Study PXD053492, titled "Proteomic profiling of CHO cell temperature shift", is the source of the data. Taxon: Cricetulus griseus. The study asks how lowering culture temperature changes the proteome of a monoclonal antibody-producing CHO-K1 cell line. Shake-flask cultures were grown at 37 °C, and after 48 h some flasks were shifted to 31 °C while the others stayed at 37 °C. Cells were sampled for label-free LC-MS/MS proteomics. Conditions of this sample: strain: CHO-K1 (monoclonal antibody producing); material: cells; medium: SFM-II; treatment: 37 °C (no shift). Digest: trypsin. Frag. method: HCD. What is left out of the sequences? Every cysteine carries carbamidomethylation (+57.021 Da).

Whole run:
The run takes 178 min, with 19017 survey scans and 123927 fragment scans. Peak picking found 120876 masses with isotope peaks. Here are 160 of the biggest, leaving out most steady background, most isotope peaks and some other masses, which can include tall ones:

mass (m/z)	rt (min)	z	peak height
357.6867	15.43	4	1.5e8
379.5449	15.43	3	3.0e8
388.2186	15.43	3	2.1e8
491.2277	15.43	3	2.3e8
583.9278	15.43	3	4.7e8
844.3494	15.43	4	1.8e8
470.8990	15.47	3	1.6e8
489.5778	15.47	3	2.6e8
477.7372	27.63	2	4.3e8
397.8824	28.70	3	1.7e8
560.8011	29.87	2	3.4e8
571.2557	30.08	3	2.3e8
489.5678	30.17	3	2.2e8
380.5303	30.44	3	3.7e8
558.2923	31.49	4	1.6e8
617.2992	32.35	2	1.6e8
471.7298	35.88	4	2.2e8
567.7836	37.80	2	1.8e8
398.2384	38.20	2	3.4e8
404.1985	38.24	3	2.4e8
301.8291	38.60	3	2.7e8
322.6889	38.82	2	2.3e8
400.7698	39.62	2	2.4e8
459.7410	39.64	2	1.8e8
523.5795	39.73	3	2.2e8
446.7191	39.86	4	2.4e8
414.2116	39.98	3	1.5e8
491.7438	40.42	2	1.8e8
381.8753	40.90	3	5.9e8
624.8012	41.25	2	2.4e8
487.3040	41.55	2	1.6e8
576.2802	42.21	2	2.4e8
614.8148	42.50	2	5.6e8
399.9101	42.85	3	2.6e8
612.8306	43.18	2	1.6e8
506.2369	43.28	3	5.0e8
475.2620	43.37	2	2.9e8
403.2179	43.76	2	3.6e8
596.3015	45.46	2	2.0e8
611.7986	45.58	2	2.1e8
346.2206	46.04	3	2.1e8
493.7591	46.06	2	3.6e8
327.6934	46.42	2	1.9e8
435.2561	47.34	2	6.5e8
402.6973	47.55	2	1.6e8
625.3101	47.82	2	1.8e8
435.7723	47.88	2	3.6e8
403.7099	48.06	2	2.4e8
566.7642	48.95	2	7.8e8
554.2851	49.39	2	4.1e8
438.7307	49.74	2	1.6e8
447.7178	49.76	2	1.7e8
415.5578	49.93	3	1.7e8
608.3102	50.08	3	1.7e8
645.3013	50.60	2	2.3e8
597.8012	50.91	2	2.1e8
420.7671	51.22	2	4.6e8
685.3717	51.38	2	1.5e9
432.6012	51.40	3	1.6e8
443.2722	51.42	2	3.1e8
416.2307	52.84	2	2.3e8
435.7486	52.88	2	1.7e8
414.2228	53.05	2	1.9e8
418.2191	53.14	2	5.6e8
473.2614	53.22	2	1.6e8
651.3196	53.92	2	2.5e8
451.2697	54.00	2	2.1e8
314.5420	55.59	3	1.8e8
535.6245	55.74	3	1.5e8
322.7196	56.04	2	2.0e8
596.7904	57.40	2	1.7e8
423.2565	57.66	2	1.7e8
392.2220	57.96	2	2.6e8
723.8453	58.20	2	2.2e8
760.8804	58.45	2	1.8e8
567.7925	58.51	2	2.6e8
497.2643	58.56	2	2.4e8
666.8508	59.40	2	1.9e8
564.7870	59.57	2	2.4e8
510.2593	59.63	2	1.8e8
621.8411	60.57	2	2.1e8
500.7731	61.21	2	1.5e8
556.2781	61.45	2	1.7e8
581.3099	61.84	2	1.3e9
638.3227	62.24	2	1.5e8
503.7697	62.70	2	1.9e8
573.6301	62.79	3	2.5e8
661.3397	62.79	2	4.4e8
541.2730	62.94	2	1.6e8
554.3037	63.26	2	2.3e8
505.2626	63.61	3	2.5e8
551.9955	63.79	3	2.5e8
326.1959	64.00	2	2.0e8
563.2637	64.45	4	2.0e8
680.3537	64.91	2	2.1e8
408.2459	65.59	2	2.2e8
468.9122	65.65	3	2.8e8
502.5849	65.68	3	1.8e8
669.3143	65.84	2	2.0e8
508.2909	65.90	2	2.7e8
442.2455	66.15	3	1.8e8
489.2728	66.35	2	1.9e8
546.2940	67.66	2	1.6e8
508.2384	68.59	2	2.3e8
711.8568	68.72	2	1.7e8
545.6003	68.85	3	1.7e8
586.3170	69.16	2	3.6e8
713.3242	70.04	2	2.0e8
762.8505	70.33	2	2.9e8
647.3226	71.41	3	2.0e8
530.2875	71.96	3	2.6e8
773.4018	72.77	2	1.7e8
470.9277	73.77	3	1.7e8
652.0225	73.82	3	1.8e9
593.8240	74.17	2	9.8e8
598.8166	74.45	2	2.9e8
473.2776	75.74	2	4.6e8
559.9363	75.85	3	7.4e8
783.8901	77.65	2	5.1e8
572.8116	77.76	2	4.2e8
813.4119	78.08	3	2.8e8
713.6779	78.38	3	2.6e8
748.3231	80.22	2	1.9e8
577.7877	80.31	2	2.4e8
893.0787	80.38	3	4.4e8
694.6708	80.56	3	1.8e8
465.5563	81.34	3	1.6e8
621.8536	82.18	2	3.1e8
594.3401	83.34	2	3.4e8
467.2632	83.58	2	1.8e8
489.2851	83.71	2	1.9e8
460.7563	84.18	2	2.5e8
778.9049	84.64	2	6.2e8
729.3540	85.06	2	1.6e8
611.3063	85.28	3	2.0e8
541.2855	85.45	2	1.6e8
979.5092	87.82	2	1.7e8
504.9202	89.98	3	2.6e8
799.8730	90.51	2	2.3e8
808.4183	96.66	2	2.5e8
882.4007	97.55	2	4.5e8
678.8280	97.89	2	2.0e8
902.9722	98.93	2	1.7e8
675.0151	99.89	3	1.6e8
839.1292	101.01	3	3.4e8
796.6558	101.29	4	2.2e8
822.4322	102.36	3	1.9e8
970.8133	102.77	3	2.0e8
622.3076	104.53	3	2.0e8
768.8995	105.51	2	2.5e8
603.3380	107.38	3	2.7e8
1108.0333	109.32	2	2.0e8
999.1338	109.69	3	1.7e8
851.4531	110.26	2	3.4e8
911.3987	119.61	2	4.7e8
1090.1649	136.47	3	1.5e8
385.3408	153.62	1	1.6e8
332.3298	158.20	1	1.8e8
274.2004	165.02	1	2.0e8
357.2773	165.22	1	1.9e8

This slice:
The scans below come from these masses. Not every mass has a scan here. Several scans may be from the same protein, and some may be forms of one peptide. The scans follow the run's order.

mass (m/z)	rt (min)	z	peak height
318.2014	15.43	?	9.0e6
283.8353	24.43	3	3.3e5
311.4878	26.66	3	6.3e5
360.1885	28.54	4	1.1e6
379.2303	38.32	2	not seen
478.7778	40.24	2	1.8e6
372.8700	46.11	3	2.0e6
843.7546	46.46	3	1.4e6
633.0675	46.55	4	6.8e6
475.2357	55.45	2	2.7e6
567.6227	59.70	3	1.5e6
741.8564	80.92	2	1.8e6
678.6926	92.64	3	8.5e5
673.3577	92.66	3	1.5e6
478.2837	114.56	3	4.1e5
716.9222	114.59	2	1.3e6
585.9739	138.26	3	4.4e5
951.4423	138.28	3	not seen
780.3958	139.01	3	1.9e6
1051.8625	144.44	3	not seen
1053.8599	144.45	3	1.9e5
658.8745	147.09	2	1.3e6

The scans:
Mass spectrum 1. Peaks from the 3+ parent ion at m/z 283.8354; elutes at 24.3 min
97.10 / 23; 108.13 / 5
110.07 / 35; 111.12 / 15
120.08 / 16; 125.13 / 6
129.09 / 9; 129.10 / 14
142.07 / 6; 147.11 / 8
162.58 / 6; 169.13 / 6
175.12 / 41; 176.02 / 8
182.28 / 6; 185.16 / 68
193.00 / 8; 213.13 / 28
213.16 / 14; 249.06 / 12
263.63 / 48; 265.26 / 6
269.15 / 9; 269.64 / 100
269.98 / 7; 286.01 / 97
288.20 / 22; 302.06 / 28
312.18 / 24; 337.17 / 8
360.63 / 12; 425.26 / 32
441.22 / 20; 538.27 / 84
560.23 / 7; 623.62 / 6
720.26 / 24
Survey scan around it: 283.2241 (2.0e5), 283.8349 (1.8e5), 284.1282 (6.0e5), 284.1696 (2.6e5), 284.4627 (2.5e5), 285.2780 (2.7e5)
Shortlist:
* VIVPEHR [99%]
Protein: Purine nucleoside phosphorylase LACC1 (Lacc1, G3H846)
Assignments: y4²⁺ 269.64; y4 538.27; a2 185.16; y1 175.12; Imm-H 110.07; y2 312.18; y3 441.22; b2 213.16

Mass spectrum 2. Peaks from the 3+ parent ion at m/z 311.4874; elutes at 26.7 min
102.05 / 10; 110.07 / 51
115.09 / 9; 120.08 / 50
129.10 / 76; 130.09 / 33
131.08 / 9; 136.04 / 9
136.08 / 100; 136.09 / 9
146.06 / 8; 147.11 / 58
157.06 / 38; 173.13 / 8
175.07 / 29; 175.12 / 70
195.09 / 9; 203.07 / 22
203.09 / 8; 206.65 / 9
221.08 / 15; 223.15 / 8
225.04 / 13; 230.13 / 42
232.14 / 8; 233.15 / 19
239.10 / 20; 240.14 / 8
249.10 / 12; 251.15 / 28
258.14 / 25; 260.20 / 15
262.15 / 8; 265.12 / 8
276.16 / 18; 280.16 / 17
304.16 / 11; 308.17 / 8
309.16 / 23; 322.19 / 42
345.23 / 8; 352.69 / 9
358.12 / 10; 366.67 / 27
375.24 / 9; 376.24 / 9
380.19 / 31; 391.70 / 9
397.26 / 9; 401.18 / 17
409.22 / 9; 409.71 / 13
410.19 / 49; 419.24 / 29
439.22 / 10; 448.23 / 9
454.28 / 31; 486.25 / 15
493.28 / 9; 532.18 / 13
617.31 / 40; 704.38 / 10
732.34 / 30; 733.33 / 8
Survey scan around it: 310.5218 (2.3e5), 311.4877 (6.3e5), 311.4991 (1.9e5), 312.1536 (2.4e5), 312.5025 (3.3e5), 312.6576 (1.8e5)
Shortlist:
* TVHADFSR [50%]
Protein: Protein KIAA0556 homolog isoform X1 (Katnip, A0A9J7GTK4), if the peptide is right
Assignments: y1 175.12; Imm-H 110.07; Imm-F 120.08; y6 732.34; y6²⁺ 366.67; b4 409.22; a2 173.13; y2 262.15

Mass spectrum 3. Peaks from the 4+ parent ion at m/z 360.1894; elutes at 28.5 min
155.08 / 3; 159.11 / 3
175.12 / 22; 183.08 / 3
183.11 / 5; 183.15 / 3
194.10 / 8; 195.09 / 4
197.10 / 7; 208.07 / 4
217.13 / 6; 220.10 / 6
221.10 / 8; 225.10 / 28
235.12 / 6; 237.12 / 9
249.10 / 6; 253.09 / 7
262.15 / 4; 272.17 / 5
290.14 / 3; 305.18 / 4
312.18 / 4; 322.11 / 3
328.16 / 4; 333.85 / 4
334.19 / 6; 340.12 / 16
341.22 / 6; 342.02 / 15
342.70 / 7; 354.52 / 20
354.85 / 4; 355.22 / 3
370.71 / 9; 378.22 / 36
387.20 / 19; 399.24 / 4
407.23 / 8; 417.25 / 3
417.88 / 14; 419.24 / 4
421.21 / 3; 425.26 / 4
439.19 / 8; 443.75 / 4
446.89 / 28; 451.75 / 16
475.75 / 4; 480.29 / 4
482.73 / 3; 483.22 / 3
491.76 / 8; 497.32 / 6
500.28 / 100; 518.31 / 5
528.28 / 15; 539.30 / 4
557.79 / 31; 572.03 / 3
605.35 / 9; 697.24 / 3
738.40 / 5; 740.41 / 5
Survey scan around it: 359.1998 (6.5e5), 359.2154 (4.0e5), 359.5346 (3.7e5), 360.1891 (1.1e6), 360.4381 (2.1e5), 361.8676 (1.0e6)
Shortlist:
* VSHDPFAQQRPR [99%]
Protein: Receptor-interacting serine/threonine-protein kinase 1 (Ripk1, A0A8C2QHS8)
Assignments: y8²⁺ 500.28; y6²⁺ 378.22; y9²⁺ 557.79; int. SH 225.10; y11³⁺ 446.89; y1 175.12; y7²⁺ 451.75; int. SHD 340.12; y10³⁺ 417.88; y8-NH3²⁺ 491.76; b4 439.19; y5²⁺ 342.70; int. SH-CO 197.10; int. HD 253.09; b4²⁺ 220.10; y5-NH3²⁺ 334.19; y2 272.17; y6-NH3 738.40; y8³⁺ 333.85; y4-NH3 539.30; int. SHD-H2O 322.11; a2 159.11

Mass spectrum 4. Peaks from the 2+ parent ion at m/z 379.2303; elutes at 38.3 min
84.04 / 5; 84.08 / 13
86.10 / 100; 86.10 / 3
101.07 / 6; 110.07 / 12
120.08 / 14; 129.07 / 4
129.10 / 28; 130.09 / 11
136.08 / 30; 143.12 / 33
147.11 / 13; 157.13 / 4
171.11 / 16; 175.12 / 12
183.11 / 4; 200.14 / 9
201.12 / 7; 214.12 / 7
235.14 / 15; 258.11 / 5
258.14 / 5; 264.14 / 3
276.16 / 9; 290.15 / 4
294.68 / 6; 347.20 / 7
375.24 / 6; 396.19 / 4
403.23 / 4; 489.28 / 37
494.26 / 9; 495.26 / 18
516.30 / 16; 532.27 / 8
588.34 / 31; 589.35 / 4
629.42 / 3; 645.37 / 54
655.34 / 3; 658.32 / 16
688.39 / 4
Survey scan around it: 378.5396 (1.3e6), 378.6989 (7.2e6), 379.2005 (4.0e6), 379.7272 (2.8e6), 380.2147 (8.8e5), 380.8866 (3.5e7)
Shortlist: none found

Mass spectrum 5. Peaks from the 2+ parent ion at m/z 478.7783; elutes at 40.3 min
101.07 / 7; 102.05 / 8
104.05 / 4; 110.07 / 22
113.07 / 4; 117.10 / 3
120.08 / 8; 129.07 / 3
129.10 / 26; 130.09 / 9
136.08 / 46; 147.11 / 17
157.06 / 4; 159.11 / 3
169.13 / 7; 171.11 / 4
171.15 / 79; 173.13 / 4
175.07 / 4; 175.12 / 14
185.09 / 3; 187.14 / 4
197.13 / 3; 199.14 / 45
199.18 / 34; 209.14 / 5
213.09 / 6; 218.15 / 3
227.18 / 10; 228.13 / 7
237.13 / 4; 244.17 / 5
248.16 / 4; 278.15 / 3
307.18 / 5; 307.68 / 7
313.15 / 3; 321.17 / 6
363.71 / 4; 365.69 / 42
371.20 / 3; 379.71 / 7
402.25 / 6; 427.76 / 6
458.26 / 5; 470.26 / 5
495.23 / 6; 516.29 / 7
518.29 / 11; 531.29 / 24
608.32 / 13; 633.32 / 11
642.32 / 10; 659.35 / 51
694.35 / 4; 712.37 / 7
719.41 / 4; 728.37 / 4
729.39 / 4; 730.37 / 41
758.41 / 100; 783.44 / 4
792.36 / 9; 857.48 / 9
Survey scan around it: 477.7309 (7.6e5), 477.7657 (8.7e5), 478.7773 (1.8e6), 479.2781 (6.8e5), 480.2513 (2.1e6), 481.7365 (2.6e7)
Shortlist:
* VVVQENLR [99%]
Protein: Purine nucleoside phosphorylase LACC1 (Lacc1, G3H846)
Assignments: y6 758.41; a2 171.15; y5 659.35; b2 199.14; y4 531.29; y1 175.12; y5-NH3 642.32; y7 857.48; Imm-E 102.05; int. VQ 228.13; Imm-Q 101.07; y6²⁺ 379.71; y3 402.25; y5-H2O²⁺ 321.17; y6-NH3²⁺ 371.20

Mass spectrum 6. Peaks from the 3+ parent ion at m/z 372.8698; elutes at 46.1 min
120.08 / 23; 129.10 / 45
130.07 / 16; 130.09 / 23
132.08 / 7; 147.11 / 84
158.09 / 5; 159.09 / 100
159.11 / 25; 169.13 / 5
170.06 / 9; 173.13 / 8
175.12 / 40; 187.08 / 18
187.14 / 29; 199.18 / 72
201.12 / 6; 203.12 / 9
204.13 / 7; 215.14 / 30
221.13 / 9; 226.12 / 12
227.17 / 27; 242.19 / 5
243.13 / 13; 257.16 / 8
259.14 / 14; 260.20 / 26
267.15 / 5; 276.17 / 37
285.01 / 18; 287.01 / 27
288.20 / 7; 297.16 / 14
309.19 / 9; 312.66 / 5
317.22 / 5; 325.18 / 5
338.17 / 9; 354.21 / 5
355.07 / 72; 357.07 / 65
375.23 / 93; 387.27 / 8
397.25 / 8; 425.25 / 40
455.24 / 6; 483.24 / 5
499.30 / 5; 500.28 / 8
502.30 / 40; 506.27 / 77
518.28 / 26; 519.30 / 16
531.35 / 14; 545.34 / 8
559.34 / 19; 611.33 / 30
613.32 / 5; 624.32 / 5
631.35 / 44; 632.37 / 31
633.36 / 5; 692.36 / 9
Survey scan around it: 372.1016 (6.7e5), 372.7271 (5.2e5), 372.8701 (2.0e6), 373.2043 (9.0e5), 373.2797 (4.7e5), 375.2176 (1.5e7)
Shortlist:
* KAGPAWMVTR [99%]
Protein: Microtubule-associated protein 6 isoform X3 (Map6, A0A9J7FQ74)
Assignments: Imm-W 159.09; y3 375.23; y4 506.27; b5 425.25; y1 175.12; y2 276.17; b6 611.33; b3-H2O²⁺ 120.08; y2-NH3 259.14; int. AGPA 297.16; int. AGP 226.12; y5 692.36; y5-NH3²⁺ 338.17; a5 397.25; b3 257.16; b4 354.21; y1-NH3 158.09

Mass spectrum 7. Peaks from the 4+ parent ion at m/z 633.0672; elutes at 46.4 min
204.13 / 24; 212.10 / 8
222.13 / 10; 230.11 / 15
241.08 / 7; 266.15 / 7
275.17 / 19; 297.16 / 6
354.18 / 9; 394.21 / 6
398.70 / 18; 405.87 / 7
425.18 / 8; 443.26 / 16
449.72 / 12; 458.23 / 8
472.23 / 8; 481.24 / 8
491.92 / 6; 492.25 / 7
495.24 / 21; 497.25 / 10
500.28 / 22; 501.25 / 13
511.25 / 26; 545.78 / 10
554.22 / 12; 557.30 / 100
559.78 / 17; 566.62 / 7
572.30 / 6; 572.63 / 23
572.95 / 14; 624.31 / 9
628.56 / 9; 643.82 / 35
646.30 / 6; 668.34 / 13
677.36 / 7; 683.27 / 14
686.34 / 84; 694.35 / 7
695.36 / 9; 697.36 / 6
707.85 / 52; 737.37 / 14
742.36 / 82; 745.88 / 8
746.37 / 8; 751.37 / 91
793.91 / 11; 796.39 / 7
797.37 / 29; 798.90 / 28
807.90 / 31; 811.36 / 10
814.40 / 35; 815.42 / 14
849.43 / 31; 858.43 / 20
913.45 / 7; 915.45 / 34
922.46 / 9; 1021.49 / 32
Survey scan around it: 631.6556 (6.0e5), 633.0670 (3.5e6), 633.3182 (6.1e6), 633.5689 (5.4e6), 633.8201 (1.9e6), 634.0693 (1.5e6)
Shortlist:
* TEGHEEKPLPPAQSLTQEGGPAAGK [99%]
Protein: Microtubule-associated protein 6 isoform X3 (Map6, A0A9J7FQ74)
Assignments: y7 557.30; b14²⁺ 751.37; y8 686.34; b14-H2O²⁺ 742.36; b13²⁺ 707.85; b12²⁺ 643.82; y9 814.40; y10 915.45; b9 1021.49; b16-H2O²⁺ 849.43; b15²⁺ 807.90; y9-NH3 797.37; b15-H2O²⁺ 798.90; b9²⁺ 511.25; y2 204.13; b16³⁺ 572.63; y6 500.28; b16²⁺ 858.43; y3 275.17; y9-H2O²⁺ 398.70; b10²⁺ 559.78; y5 443.26; int. TQ 230.11; b6 683.27; y8-H2O 668.34; b14³⁺ 501.25; y10-NH3²⁺ 449.72; b5 554.22; y5²⁺ 222.13; b7 811.36; p-H2O⁴⁺ 628.56; b17²⁺ 922.46; y10²⁺ 458.23; b13³⁺ 472.23; int. PPAQS 481.24; b4 425.18; y16-H2O²⁺ 745.88; int. GGP 212.10; y16-NH3²⁺ 746.37; y9-H2O 796.39; int. PPA 266.15; b11³⁺ 405.87; b17-H2O²⁺ 913.45; y15-H2O²⁺ 697.36; int. PAQ 297.16

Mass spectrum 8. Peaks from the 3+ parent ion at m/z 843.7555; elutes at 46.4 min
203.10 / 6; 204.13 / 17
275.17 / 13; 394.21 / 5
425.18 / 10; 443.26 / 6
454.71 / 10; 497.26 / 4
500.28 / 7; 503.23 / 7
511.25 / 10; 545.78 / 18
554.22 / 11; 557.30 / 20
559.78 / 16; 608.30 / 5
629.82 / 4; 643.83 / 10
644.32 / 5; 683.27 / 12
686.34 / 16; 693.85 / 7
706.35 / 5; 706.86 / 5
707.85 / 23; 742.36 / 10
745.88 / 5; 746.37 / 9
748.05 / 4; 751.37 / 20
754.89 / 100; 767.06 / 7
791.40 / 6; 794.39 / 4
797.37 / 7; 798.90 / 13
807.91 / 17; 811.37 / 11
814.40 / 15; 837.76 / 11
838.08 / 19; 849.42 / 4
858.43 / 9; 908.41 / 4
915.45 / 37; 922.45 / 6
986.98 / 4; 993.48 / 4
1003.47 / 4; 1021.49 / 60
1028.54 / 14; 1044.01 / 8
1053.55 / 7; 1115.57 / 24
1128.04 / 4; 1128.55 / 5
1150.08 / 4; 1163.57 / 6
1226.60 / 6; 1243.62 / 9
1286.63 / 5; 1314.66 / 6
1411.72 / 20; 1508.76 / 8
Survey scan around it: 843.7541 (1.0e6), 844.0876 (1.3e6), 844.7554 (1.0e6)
The same neutral mass as scan 7, in a different charge state and at about the same time. The peaks in common include that scan's y2, y3, y5, y6, y7, y8, y9 and y10.
Shortlist:
* TEGHEEKPLPPAQSLTQEGGPAAGK [99%]
Protein: Microtubule-associated protein 6 isoform X3 (Map6, A0A9J7FQ74)
Assignments: y16²⁺ 754.89; b9 1021.49; y10 915.45; y12 1115.57; b13²⁺ 707.85; y15 1411.72; b14²⁺ 751.37; y7 557.30; p-NH3³⁺ 838.08; b15²⁺ 807.91; y2 204.13; b10²⁺ 559.78; y8 686.34; y9 814.40; y11 1028.54; b15-H2O²⁺ 798.90; y3 275.17; b6 683.27; p-H2O³⁺ 837.76; b7 811.37; b5 554.22; b12²⁺ 643.83; b9²⁺ 511.25; b14-H2O²⁺ 742.36; b8²⁺ 454.71; b4 425.18; y13 1243.62; y16-NH3²⁺ 746.37; b16²⁺ 858.43; y16 1508.76; b20²⁺ 1044.01; y23³⁺ 767.06; y9-NH3 797.37; y6 500.28; y5 443.26; b17²⁺ 922.45; a2 203.10; y13-NH3 1226.60; y14 1314.66; b23²⁺ 1163.57; y16-H2O²⁺ 745.88; b11²⁺ 608.30; int. PPAQ 394.21; y15²⁺ 706.35; b12 1286.63; b8 908.41; b9-H2O 1003.47; y23²⁺ 1150.08; b18²⁺ 986.98; y22³⁺ 748.05; b22²⁺ 1128.04; b16-H2O²⁺ 849.42

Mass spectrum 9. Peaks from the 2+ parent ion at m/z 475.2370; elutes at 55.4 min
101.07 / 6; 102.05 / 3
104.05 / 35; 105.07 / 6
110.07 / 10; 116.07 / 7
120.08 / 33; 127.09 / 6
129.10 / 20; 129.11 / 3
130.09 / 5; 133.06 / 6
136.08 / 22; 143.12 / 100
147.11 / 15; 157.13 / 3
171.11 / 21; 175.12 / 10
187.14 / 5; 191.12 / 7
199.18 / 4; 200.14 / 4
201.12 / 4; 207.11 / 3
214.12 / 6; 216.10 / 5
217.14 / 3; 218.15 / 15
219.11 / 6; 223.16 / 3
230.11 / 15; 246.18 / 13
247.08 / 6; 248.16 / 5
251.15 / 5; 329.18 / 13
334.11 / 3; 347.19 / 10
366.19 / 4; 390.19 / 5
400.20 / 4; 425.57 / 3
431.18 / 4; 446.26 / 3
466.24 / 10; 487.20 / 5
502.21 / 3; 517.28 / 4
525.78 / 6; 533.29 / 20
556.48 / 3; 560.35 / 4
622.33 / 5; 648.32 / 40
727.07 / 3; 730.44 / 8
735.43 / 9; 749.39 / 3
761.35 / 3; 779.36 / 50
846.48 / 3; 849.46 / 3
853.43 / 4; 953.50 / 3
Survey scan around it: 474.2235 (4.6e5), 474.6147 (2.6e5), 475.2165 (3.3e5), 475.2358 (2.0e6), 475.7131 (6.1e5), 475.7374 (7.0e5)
Shortlist:
* GLMDSVEAK [99%]
Protein: Proteasome adapter and scaffold protein ECM29 (Ecpas, A0A8C2MRC7)
Assignments: a2 143.12; y7 779.36; y6 648.32; Imm-M 104.05; b2 171.11; y5 533.29; y1-H2O 129.10; y2 218.15; y1 147.11; y3-H2O 329.18; y3 347.19; int. MD 247.08; y1-NH3 130.09; y7²⁺ 390.19; y2-H2O 200.14; int. DSVE 431.18; y2-NH3 201.12; int. MDS 334.11; y7-H2O 761.35; y4 446.26; Imm-E 102.05

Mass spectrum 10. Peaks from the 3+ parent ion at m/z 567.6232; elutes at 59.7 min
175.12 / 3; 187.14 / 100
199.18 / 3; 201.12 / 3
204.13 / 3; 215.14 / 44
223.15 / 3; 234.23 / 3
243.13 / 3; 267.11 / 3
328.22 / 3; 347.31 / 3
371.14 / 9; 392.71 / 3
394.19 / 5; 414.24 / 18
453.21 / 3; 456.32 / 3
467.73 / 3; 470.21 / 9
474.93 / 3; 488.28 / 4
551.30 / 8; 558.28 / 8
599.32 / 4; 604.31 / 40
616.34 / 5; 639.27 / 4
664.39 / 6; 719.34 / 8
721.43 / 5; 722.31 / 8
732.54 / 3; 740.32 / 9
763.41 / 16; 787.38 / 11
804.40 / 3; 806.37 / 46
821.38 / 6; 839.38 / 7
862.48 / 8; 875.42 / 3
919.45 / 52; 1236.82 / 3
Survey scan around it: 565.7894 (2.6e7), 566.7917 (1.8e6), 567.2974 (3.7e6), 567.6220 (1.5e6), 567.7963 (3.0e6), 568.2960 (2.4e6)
Shortlist:
* HEVSGETVVFQGGGLGK [99%]
Protein: Proteasome adapter and scaffold protein ECM29 (Ecpas, A0A8C2MRC7)
Assignments: y8 763.41; b7 740.32; y9 862.48; b7-H2O 722.31; b8 839.38; b8-H2O 821.38; y7 616.34; y6 488.28; b6 639.27; y7-NH3 599.32; y2 204.13; b4 453.21; b2 267.11
Probably mixed in: TLISDPCSIK/2 at m/z 567.30, with b2 215.14; b3 328.22; y5 604.31; y6 719.34; y7 806.37; y8 919.45

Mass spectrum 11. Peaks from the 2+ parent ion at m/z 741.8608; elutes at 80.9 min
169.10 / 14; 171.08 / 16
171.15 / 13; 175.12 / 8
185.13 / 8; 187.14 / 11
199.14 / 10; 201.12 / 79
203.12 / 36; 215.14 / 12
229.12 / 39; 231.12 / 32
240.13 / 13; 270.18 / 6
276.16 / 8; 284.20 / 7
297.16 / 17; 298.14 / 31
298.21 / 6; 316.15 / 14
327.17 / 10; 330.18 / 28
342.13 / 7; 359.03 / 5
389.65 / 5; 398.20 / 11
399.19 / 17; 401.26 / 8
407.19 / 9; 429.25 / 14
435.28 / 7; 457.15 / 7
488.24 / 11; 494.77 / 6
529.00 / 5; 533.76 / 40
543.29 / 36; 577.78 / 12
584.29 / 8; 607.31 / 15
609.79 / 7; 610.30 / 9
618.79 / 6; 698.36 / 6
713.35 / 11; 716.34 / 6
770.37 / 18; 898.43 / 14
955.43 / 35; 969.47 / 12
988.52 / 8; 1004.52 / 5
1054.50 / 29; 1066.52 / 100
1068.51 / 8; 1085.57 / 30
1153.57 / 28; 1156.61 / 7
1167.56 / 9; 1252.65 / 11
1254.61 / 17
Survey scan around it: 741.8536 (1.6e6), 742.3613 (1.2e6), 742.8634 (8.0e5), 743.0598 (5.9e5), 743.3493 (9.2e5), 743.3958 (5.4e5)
Shortlist:
* DLSTPAQYSLMEK [99%]
Protein: Ras-related protein Rab-34 (Rab34, A0A9J7K0Q7)
Assignments: y9 1066.52; a2 201.12; y9²⁺ 533.76; b2 229.12; b3-H2O 298.14; y6 770.37; y11 1254.61; b4-H2O 399.19; int. PAQ 297.16; y5 607.31; y7 898.43; b3 316.15; int. PA 169.10; y8 969.47; b7 713.35; int. TPAQ 398.20; y10 1167.56; y3 407.19; y2 276.16; y10²⁺ 584.29; y11-H2O²⁺ 618.79

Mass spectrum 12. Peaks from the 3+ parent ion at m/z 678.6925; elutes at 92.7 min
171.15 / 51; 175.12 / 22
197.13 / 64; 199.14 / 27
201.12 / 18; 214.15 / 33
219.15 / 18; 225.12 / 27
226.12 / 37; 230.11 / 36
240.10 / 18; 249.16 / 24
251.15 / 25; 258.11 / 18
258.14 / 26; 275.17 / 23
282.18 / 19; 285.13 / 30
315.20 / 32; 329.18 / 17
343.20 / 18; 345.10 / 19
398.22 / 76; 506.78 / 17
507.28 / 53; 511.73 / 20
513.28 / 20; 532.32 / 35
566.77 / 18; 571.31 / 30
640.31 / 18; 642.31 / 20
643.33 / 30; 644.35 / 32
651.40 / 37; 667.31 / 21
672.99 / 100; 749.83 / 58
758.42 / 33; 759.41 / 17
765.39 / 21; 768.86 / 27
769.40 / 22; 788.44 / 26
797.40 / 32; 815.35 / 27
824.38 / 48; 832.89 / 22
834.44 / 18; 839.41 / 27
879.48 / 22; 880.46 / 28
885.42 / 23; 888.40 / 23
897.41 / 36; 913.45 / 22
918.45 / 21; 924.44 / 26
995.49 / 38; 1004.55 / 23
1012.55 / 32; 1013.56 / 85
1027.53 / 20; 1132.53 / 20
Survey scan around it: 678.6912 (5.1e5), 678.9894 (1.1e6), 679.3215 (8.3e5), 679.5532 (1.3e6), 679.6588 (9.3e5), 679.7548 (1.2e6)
Shortlist:
* VVELPKTEEGLGFNIM(+15.99)GGK [50%]
Protein: Protein lin-7 homolog (Lin7c, G3I6E3), if the peptide is right
Assignments: a2 171.15; y15²⁺ 797.40; y8 839.41; b2 199.14; b8-NH3 879.48; y17²⁺ 918.45; b9²⁺ 513.28

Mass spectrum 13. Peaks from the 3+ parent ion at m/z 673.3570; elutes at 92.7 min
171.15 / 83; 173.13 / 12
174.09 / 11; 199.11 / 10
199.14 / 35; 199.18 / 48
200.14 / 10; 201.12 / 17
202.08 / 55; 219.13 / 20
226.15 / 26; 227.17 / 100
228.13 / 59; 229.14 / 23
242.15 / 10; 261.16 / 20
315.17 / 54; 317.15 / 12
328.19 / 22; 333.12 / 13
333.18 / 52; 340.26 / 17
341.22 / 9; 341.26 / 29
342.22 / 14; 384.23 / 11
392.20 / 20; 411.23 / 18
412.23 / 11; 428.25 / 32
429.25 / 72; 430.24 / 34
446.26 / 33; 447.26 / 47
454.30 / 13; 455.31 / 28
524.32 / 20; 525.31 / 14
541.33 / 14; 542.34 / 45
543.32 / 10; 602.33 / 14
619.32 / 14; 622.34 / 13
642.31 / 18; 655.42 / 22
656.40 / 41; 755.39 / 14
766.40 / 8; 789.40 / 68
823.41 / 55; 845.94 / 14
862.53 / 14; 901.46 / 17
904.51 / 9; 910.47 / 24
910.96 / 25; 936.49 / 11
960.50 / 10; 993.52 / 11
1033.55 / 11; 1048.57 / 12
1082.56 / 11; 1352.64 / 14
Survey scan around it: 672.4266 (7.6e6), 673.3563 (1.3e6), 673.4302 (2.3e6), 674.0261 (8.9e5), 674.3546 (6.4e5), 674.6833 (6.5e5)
Shortlist:
* VVELPKTEEGLGFNIMGGK [99%]
Protein: Protein lin-7 homolog (Lin7c, G3I6E3)
Assignments: a2 171.15; y15²⁺ 789.40; int. GLG 228.13; y8 823.41; b2 199.14; y17²⁺ 910.47; b3 328.19; y4 392.20; y3 261.16; int. PKTEEG 642.31; y17-H2O²⁺ 901.46; y13 1352.64; y6 619.32; y16²⁺ 845.94; b10 1082.56; y9 936.49; b7²⁺ 384.23; y10 993.52; y7 766.40

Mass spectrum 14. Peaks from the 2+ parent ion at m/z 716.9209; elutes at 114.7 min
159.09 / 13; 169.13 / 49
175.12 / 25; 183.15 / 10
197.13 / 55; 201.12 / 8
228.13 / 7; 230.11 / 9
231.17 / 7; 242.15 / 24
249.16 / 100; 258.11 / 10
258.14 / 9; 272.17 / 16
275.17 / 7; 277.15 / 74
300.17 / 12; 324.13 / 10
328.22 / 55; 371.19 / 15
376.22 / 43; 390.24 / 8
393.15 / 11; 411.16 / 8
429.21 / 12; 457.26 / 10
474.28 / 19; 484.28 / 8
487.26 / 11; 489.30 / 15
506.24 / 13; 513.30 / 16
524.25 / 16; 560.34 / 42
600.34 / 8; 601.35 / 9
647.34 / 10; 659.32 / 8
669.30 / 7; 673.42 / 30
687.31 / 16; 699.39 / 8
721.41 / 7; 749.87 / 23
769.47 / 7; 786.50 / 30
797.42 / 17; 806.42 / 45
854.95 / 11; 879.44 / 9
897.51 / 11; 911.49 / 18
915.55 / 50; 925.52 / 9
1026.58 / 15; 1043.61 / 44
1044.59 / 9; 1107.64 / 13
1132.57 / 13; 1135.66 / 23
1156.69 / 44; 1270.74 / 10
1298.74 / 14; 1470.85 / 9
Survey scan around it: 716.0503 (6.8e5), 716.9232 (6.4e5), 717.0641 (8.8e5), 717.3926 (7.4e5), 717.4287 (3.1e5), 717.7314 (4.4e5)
Shortlist:
* LYLQELIAITQK [99%]
Protein: Proteasome adapter and scaffold protein ECM29 (Ecpas, A0A8C2MRC7)
Assignments: a2 249.16; b2 277.15; y8 915.55; y10 1156.69; y9 1043.61; y3 376.22; y5 560.34; y6 673.42; y7 786.50; int. LQ 242.15; y9-H2O²⁺ 513.30; y9-NH3 1026.58; int. LQE 371.19; y4 489.30; int. QE 258.11; b5 647.34; y2-NH3 258.14; int. TQ 230.11; int. LQEL 484.28; b3 390.24; y2 275.17

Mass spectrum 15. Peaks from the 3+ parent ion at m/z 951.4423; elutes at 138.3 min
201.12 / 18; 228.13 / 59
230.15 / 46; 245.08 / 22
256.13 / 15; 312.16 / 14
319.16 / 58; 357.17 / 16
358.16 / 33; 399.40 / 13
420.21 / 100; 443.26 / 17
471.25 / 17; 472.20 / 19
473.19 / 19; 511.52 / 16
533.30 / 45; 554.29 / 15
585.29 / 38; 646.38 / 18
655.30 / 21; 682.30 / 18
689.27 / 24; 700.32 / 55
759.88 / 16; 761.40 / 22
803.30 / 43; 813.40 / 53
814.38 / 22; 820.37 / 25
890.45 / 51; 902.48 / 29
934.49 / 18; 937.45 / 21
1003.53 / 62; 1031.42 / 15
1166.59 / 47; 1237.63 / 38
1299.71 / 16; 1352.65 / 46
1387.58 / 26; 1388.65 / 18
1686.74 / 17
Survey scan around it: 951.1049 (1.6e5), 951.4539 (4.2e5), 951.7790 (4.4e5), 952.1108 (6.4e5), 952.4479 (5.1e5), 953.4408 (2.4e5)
Shortlist:
* VQEDIDINTDDELDAYIEDLITKGD [99%]
Protein: MORC family CW-type zinc finger protein 2B-like protein (H671_1g2944, A0A061IPB8)
Assignments: y4 420.21; y9 1003.53; b2 228.13; y3 319.16; b6 700.32; b7 813.40; y8 890.45; y10 1166.59; int. TK 230.15; y12 1352.65; y5 533.30; y11 1237.63; b5 585.29; int. EDI 358.16; b12 1387.58; y7 761.40; int. ED 245.08; b4 472.20; int. EDID 473.19; y6 646.38; b6-H2O 682.30; b15 1686.74; int. IEDL 471.25; b3 357.17

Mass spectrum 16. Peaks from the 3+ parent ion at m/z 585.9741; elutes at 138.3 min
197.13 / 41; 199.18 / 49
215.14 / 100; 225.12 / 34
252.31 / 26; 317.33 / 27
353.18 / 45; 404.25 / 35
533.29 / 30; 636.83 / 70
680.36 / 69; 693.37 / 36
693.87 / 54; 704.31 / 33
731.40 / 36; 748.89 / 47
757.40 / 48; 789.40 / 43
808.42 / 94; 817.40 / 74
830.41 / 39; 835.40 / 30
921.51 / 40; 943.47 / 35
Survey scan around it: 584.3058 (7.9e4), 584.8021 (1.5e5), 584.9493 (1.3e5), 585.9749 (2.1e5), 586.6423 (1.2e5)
Shortlist:
* ELQLESLLGAFESLGK with a sodium ion in place of a proton (+21.982 Da) (unlocalised) [90%]
Protein: Proteasome adapter and scaffold protein ECM29 (Ecpas, A0A8C2MRC7)
Assignments: a2 215.14; y8 808.42; b7-H2O 817.40; y12²⁺ 636.83; y6 680.36; y13²⁺ 13C 693.87; y14²⁺ 757.40; y14-NH3²⁺ 748.89; b3-H2O 353.18; y9 921.51; y13²⁺ 693.37; y4 404.25; b2-H2O 225.12; b6-H2O 704.31; y5 533.29; b7 835.40

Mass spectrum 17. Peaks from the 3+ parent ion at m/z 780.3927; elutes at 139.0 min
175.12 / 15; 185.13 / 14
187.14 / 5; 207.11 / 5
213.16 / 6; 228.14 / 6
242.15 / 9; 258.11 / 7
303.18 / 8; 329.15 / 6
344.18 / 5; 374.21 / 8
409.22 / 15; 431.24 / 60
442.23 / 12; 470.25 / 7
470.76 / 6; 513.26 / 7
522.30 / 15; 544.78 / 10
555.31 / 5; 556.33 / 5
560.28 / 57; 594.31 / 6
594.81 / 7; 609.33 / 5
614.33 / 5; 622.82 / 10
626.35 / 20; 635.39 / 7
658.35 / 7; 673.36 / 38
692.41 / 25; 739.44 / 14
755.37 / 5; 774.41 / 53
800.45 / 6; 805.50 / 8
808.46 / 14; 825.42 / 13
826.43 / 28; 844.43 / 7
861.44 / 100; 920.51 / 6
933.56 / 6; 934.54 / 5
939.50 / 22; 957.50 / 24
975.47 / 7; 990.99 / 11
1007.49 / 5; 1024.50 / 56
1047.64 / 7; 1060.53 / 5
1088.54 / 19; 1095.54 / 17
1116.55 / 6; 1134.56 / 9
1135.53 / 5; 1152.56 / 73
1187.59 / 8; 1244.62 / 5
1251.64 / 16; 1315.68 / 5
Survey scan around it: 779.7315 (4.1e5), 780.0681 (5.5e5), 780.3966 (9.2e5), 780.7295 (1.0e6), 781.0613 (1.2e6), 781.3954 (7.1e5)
Shortlist:
* LAIQEALSMMVGAYSTLEGAQR [99%]
Protein: Proteasome adapter and scaffold protein ECM29 (Ecpas, A0A8C2MRC7)
Assignments: y8 861.44; y11 1152.56; y4 431.24; y5 560.28; y9 1024.50; y7 774.41; y6 673.36; b9 957.50; b9-H2O 939.50; b6 626.35; b10 1088.54; y10 1095.54; y12 1251.64; y1 175.12; b2 185.13; b8-H2O 808.46; b7 739.44; int. AIQE 442.23; int. IQ 242.15; y11-H2O 1134.56; y2 303.18; y3 374.21; y8-NH3 844.43; int. QE 258.11; int. QEA 329.15; int. VGA 228.14; y11-NH3 1135.53; b13 1315.68; int. TLE 344.18; b5 555.31; b12 1244.62; y9-NH3 1007.49; b6-NH3 609.33
Probably mixed in: VLTELLMETEEEDLGLIFSR/3 at m/z 779.73, with b2 213.16; y3 409.22; y4 522.30; b5 556.33; y5 635.39; y6 692.41; y7 805.50; y8 920.51

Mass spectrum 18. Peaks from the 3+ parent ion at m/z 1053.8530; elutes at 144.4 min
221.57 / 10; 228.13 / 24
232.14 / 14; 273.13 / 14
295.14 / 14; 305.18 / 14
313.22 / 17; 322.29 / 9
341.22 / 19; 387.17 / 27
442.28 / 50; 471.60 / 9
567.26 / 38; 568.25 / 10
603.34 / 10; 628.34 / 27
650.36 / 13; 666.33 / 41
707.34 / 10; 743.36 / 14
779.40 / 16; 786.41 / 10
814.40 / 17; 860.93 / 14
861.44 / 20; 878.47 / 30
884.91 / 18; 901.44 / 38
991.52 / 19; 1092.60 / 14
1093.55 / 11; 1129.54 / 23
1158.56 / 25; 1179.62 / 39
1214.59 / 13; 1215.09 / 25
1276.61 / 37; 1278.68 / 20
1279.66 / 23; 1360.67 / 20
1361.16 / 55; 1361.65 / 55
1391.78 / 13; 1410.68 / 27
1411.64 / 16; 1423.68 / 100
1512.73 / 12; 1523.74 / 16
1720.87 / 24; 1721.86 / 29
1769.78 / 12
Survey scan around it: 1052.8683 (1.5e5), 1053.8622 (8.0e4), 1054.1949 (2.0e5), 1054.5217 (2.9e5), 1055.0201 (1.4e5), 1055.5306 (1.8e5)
Shortlist:
* GLGLVYELGSEQDQQELVSTLVETLMTGK, carrying a sodium ion in place of a proton (+21.982 Da) at an undetermined site [90%]
Protein: Proteasome adapter and scaffold protein ECM29 (Ecpas, A0A8C2MRC7)
Assignments: b13 1361.65; y24²⁺ 13C 1361.16; y11 1179.62; y8 878.47; y22²⁺ 13C 1215.09; b3 228.13; y20²⁺ 1129.54; y8-NH3 861.44; y12 1278.68; y24²⁺ 1360.67; b4 341.22; a4 313.22; y7 779.40; y3 305.18; y10 1092.60; y22²⁺ 1214.59; y13 1391.78; y6 650.36

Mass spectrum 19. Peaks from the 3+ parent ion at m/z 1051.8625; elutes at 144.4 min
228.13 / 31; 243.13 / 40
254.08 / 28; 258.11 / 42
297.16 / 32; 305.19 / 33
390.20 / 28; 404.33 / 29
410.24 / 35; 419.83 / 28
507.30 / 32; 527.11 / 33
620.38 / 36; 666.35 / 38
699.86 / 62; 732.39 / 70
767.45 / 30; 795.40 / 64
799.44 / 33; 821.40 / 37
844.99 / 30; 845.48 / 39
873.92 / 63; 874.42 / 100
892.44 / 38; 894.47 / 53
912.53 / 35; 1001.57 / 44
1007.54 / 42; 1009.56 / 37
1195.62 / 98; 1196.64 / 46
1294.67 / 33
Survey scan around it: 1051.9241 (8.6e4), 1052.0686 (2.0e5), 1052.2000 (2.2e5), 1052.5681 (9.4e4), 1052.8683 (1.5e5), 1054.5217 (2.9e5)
Shortlist:
* GLGLVYELGSEQDQQELVSTLVETLM(+15.99)TGK [90%]
Protein: Proteasome adapter and scaffold protein ECM29 (Ecpas, A0A8C2MRC7)
Assignments: y11 1195.62; b7 732.39; y7 795.40; y8 894.47; y9 1007.54; b8 845.48; y6 666.35; y3 305.19; y12 1294.67; b3 228.13

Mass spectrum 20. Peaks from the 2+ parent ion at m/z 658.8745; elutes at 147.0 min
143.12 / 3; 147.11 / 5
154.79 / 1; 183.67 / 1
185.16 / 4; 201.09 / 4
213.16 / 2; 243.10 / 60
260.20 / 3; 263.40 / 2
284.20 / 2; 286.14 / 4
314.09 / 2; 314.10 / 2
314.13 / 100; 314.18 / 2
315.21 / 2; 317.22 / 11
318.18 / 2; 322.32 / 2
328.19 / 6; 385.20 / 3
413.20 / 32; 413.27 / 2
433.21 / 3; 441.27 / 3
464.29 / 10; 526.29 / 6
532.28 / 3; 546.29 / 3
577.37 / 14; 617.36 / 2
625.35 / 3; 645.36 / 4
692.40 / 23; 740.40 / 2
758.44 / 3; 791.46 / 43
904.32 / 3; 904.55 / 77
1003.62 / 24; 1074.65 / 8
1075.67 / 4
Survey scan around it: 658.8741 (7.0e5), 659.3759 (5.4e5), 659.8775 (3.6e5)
Shortlist:
* (+42.01)-AEAVLVDLFGLK [99%]
Protein: Purine nucleoside phosphorylase LACC1 (Lacc1, G3H846)
Assignments: b3 314.13; y8 904.55; b2 243.10; y7 791.46; b4 413.20; y9 1003.62; y6 692.40; y5 577.37; y3 317.22; y4 464.29; y10 1074.65; int. LVD 328.19; b5 526.29; y1 147.11; a3 286.14; int. EA 201.09; int. VL-CO 185.16; int. DLFG 433.21; a4 385.20; y2 260.20; int. LVDL 441.27; b6 625.35; int. LFG 318.18; int. VL 213.16

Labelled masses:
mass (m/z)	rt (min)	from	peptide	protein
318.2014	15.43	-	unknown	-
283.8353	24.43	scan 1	VIVPEHR	Lacc1
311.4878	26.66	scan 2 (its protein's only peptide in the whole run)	TVHADFSR (only a guess)	Katnip, if the peptide is right (rests on one peptide)
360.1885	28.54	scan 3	VSHDPFAQQRPR	Ripk1
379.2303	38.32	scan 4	unknown	-
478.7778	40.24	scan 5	VVVQENLR	Lacc1
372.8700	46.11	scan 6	KAGPAWMVTR	Map6
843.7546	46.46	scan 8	TEGHEEKPLPPAQSLTQEGGPAAGK	Map6
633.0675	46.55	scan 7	TEGHEEKPLPPAQSLTQEGGPAAGK	Map6
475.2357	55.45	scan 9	GLMDSVEAK	Ecpas
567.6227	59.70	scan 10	HEVSGETVVFQGGGLGK	Ecpas
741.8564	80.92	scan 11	DLSTPAQYSLMEK	Rab34
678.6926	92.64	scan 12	VVELPKTEEGLGFNIM(+15.99)GGK (uncertain)	Lin7c, if the peptide is right
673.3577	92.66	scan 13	VVELPKTEEGLGFNIMGGK	Lin7c
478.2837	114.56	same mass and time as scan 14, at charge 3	LYLQELIAITQK	Ecpas
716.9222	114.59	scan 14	LYLQELIAITQK	Ecpas
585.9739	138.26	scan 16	ELQLESLLGAFESLGK + a sodium ion in place of a proton (+21.982 Da) (site open)	Ecpas
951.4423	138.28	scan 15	VQEDIDINTDDELDAYIEDLITKGD	MORC family CW-type zinc finger protein 2B-like protein (A0A061IPB8)
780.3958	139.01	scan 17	LAIQEALSMMVGAYSTLEGAQR	Ecpas
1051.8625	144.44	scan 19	GLGLVYELGSEQDQQELVSTLVETLM(+15.99)TGK	Ecpas
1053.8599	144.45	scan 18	GLGLVYELGSEQDQQELVSTLVETLMTGK with a sodium ion in place of a proton (+21.982 Da); the site is not settled	Ecpas
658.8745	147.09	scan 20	(+42.01)-AEAVLVDLFGLK	Lacc1

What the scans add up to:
- Scans 1, 5 and 20: 3 peptides of Purine nucleoside phosphorylase LACC1 (Lacc1, G3H846). These scans cover residues 2-13, 102-108 and 220-227 of its 427 residues.
- Scans 6, 7 and 8: 2 peptides of Microtubule-associated protein 6 isoform X3 (Map6, A0A9J7FQ74). These scans cover residues 238-247 and 294-318 of its 957 residues.
- Scans 9, 10, 14, 16, 17, 18 and 19: 6 peptides of Proteasome adapter and scaffold protein ECM29 (Ecpas, A0A8C2MRC7). These scans cover residues 451-472, 878-886, 1002-1030, 1034-1050, 1517-1528 and 1680-1695 of its 1839 residues.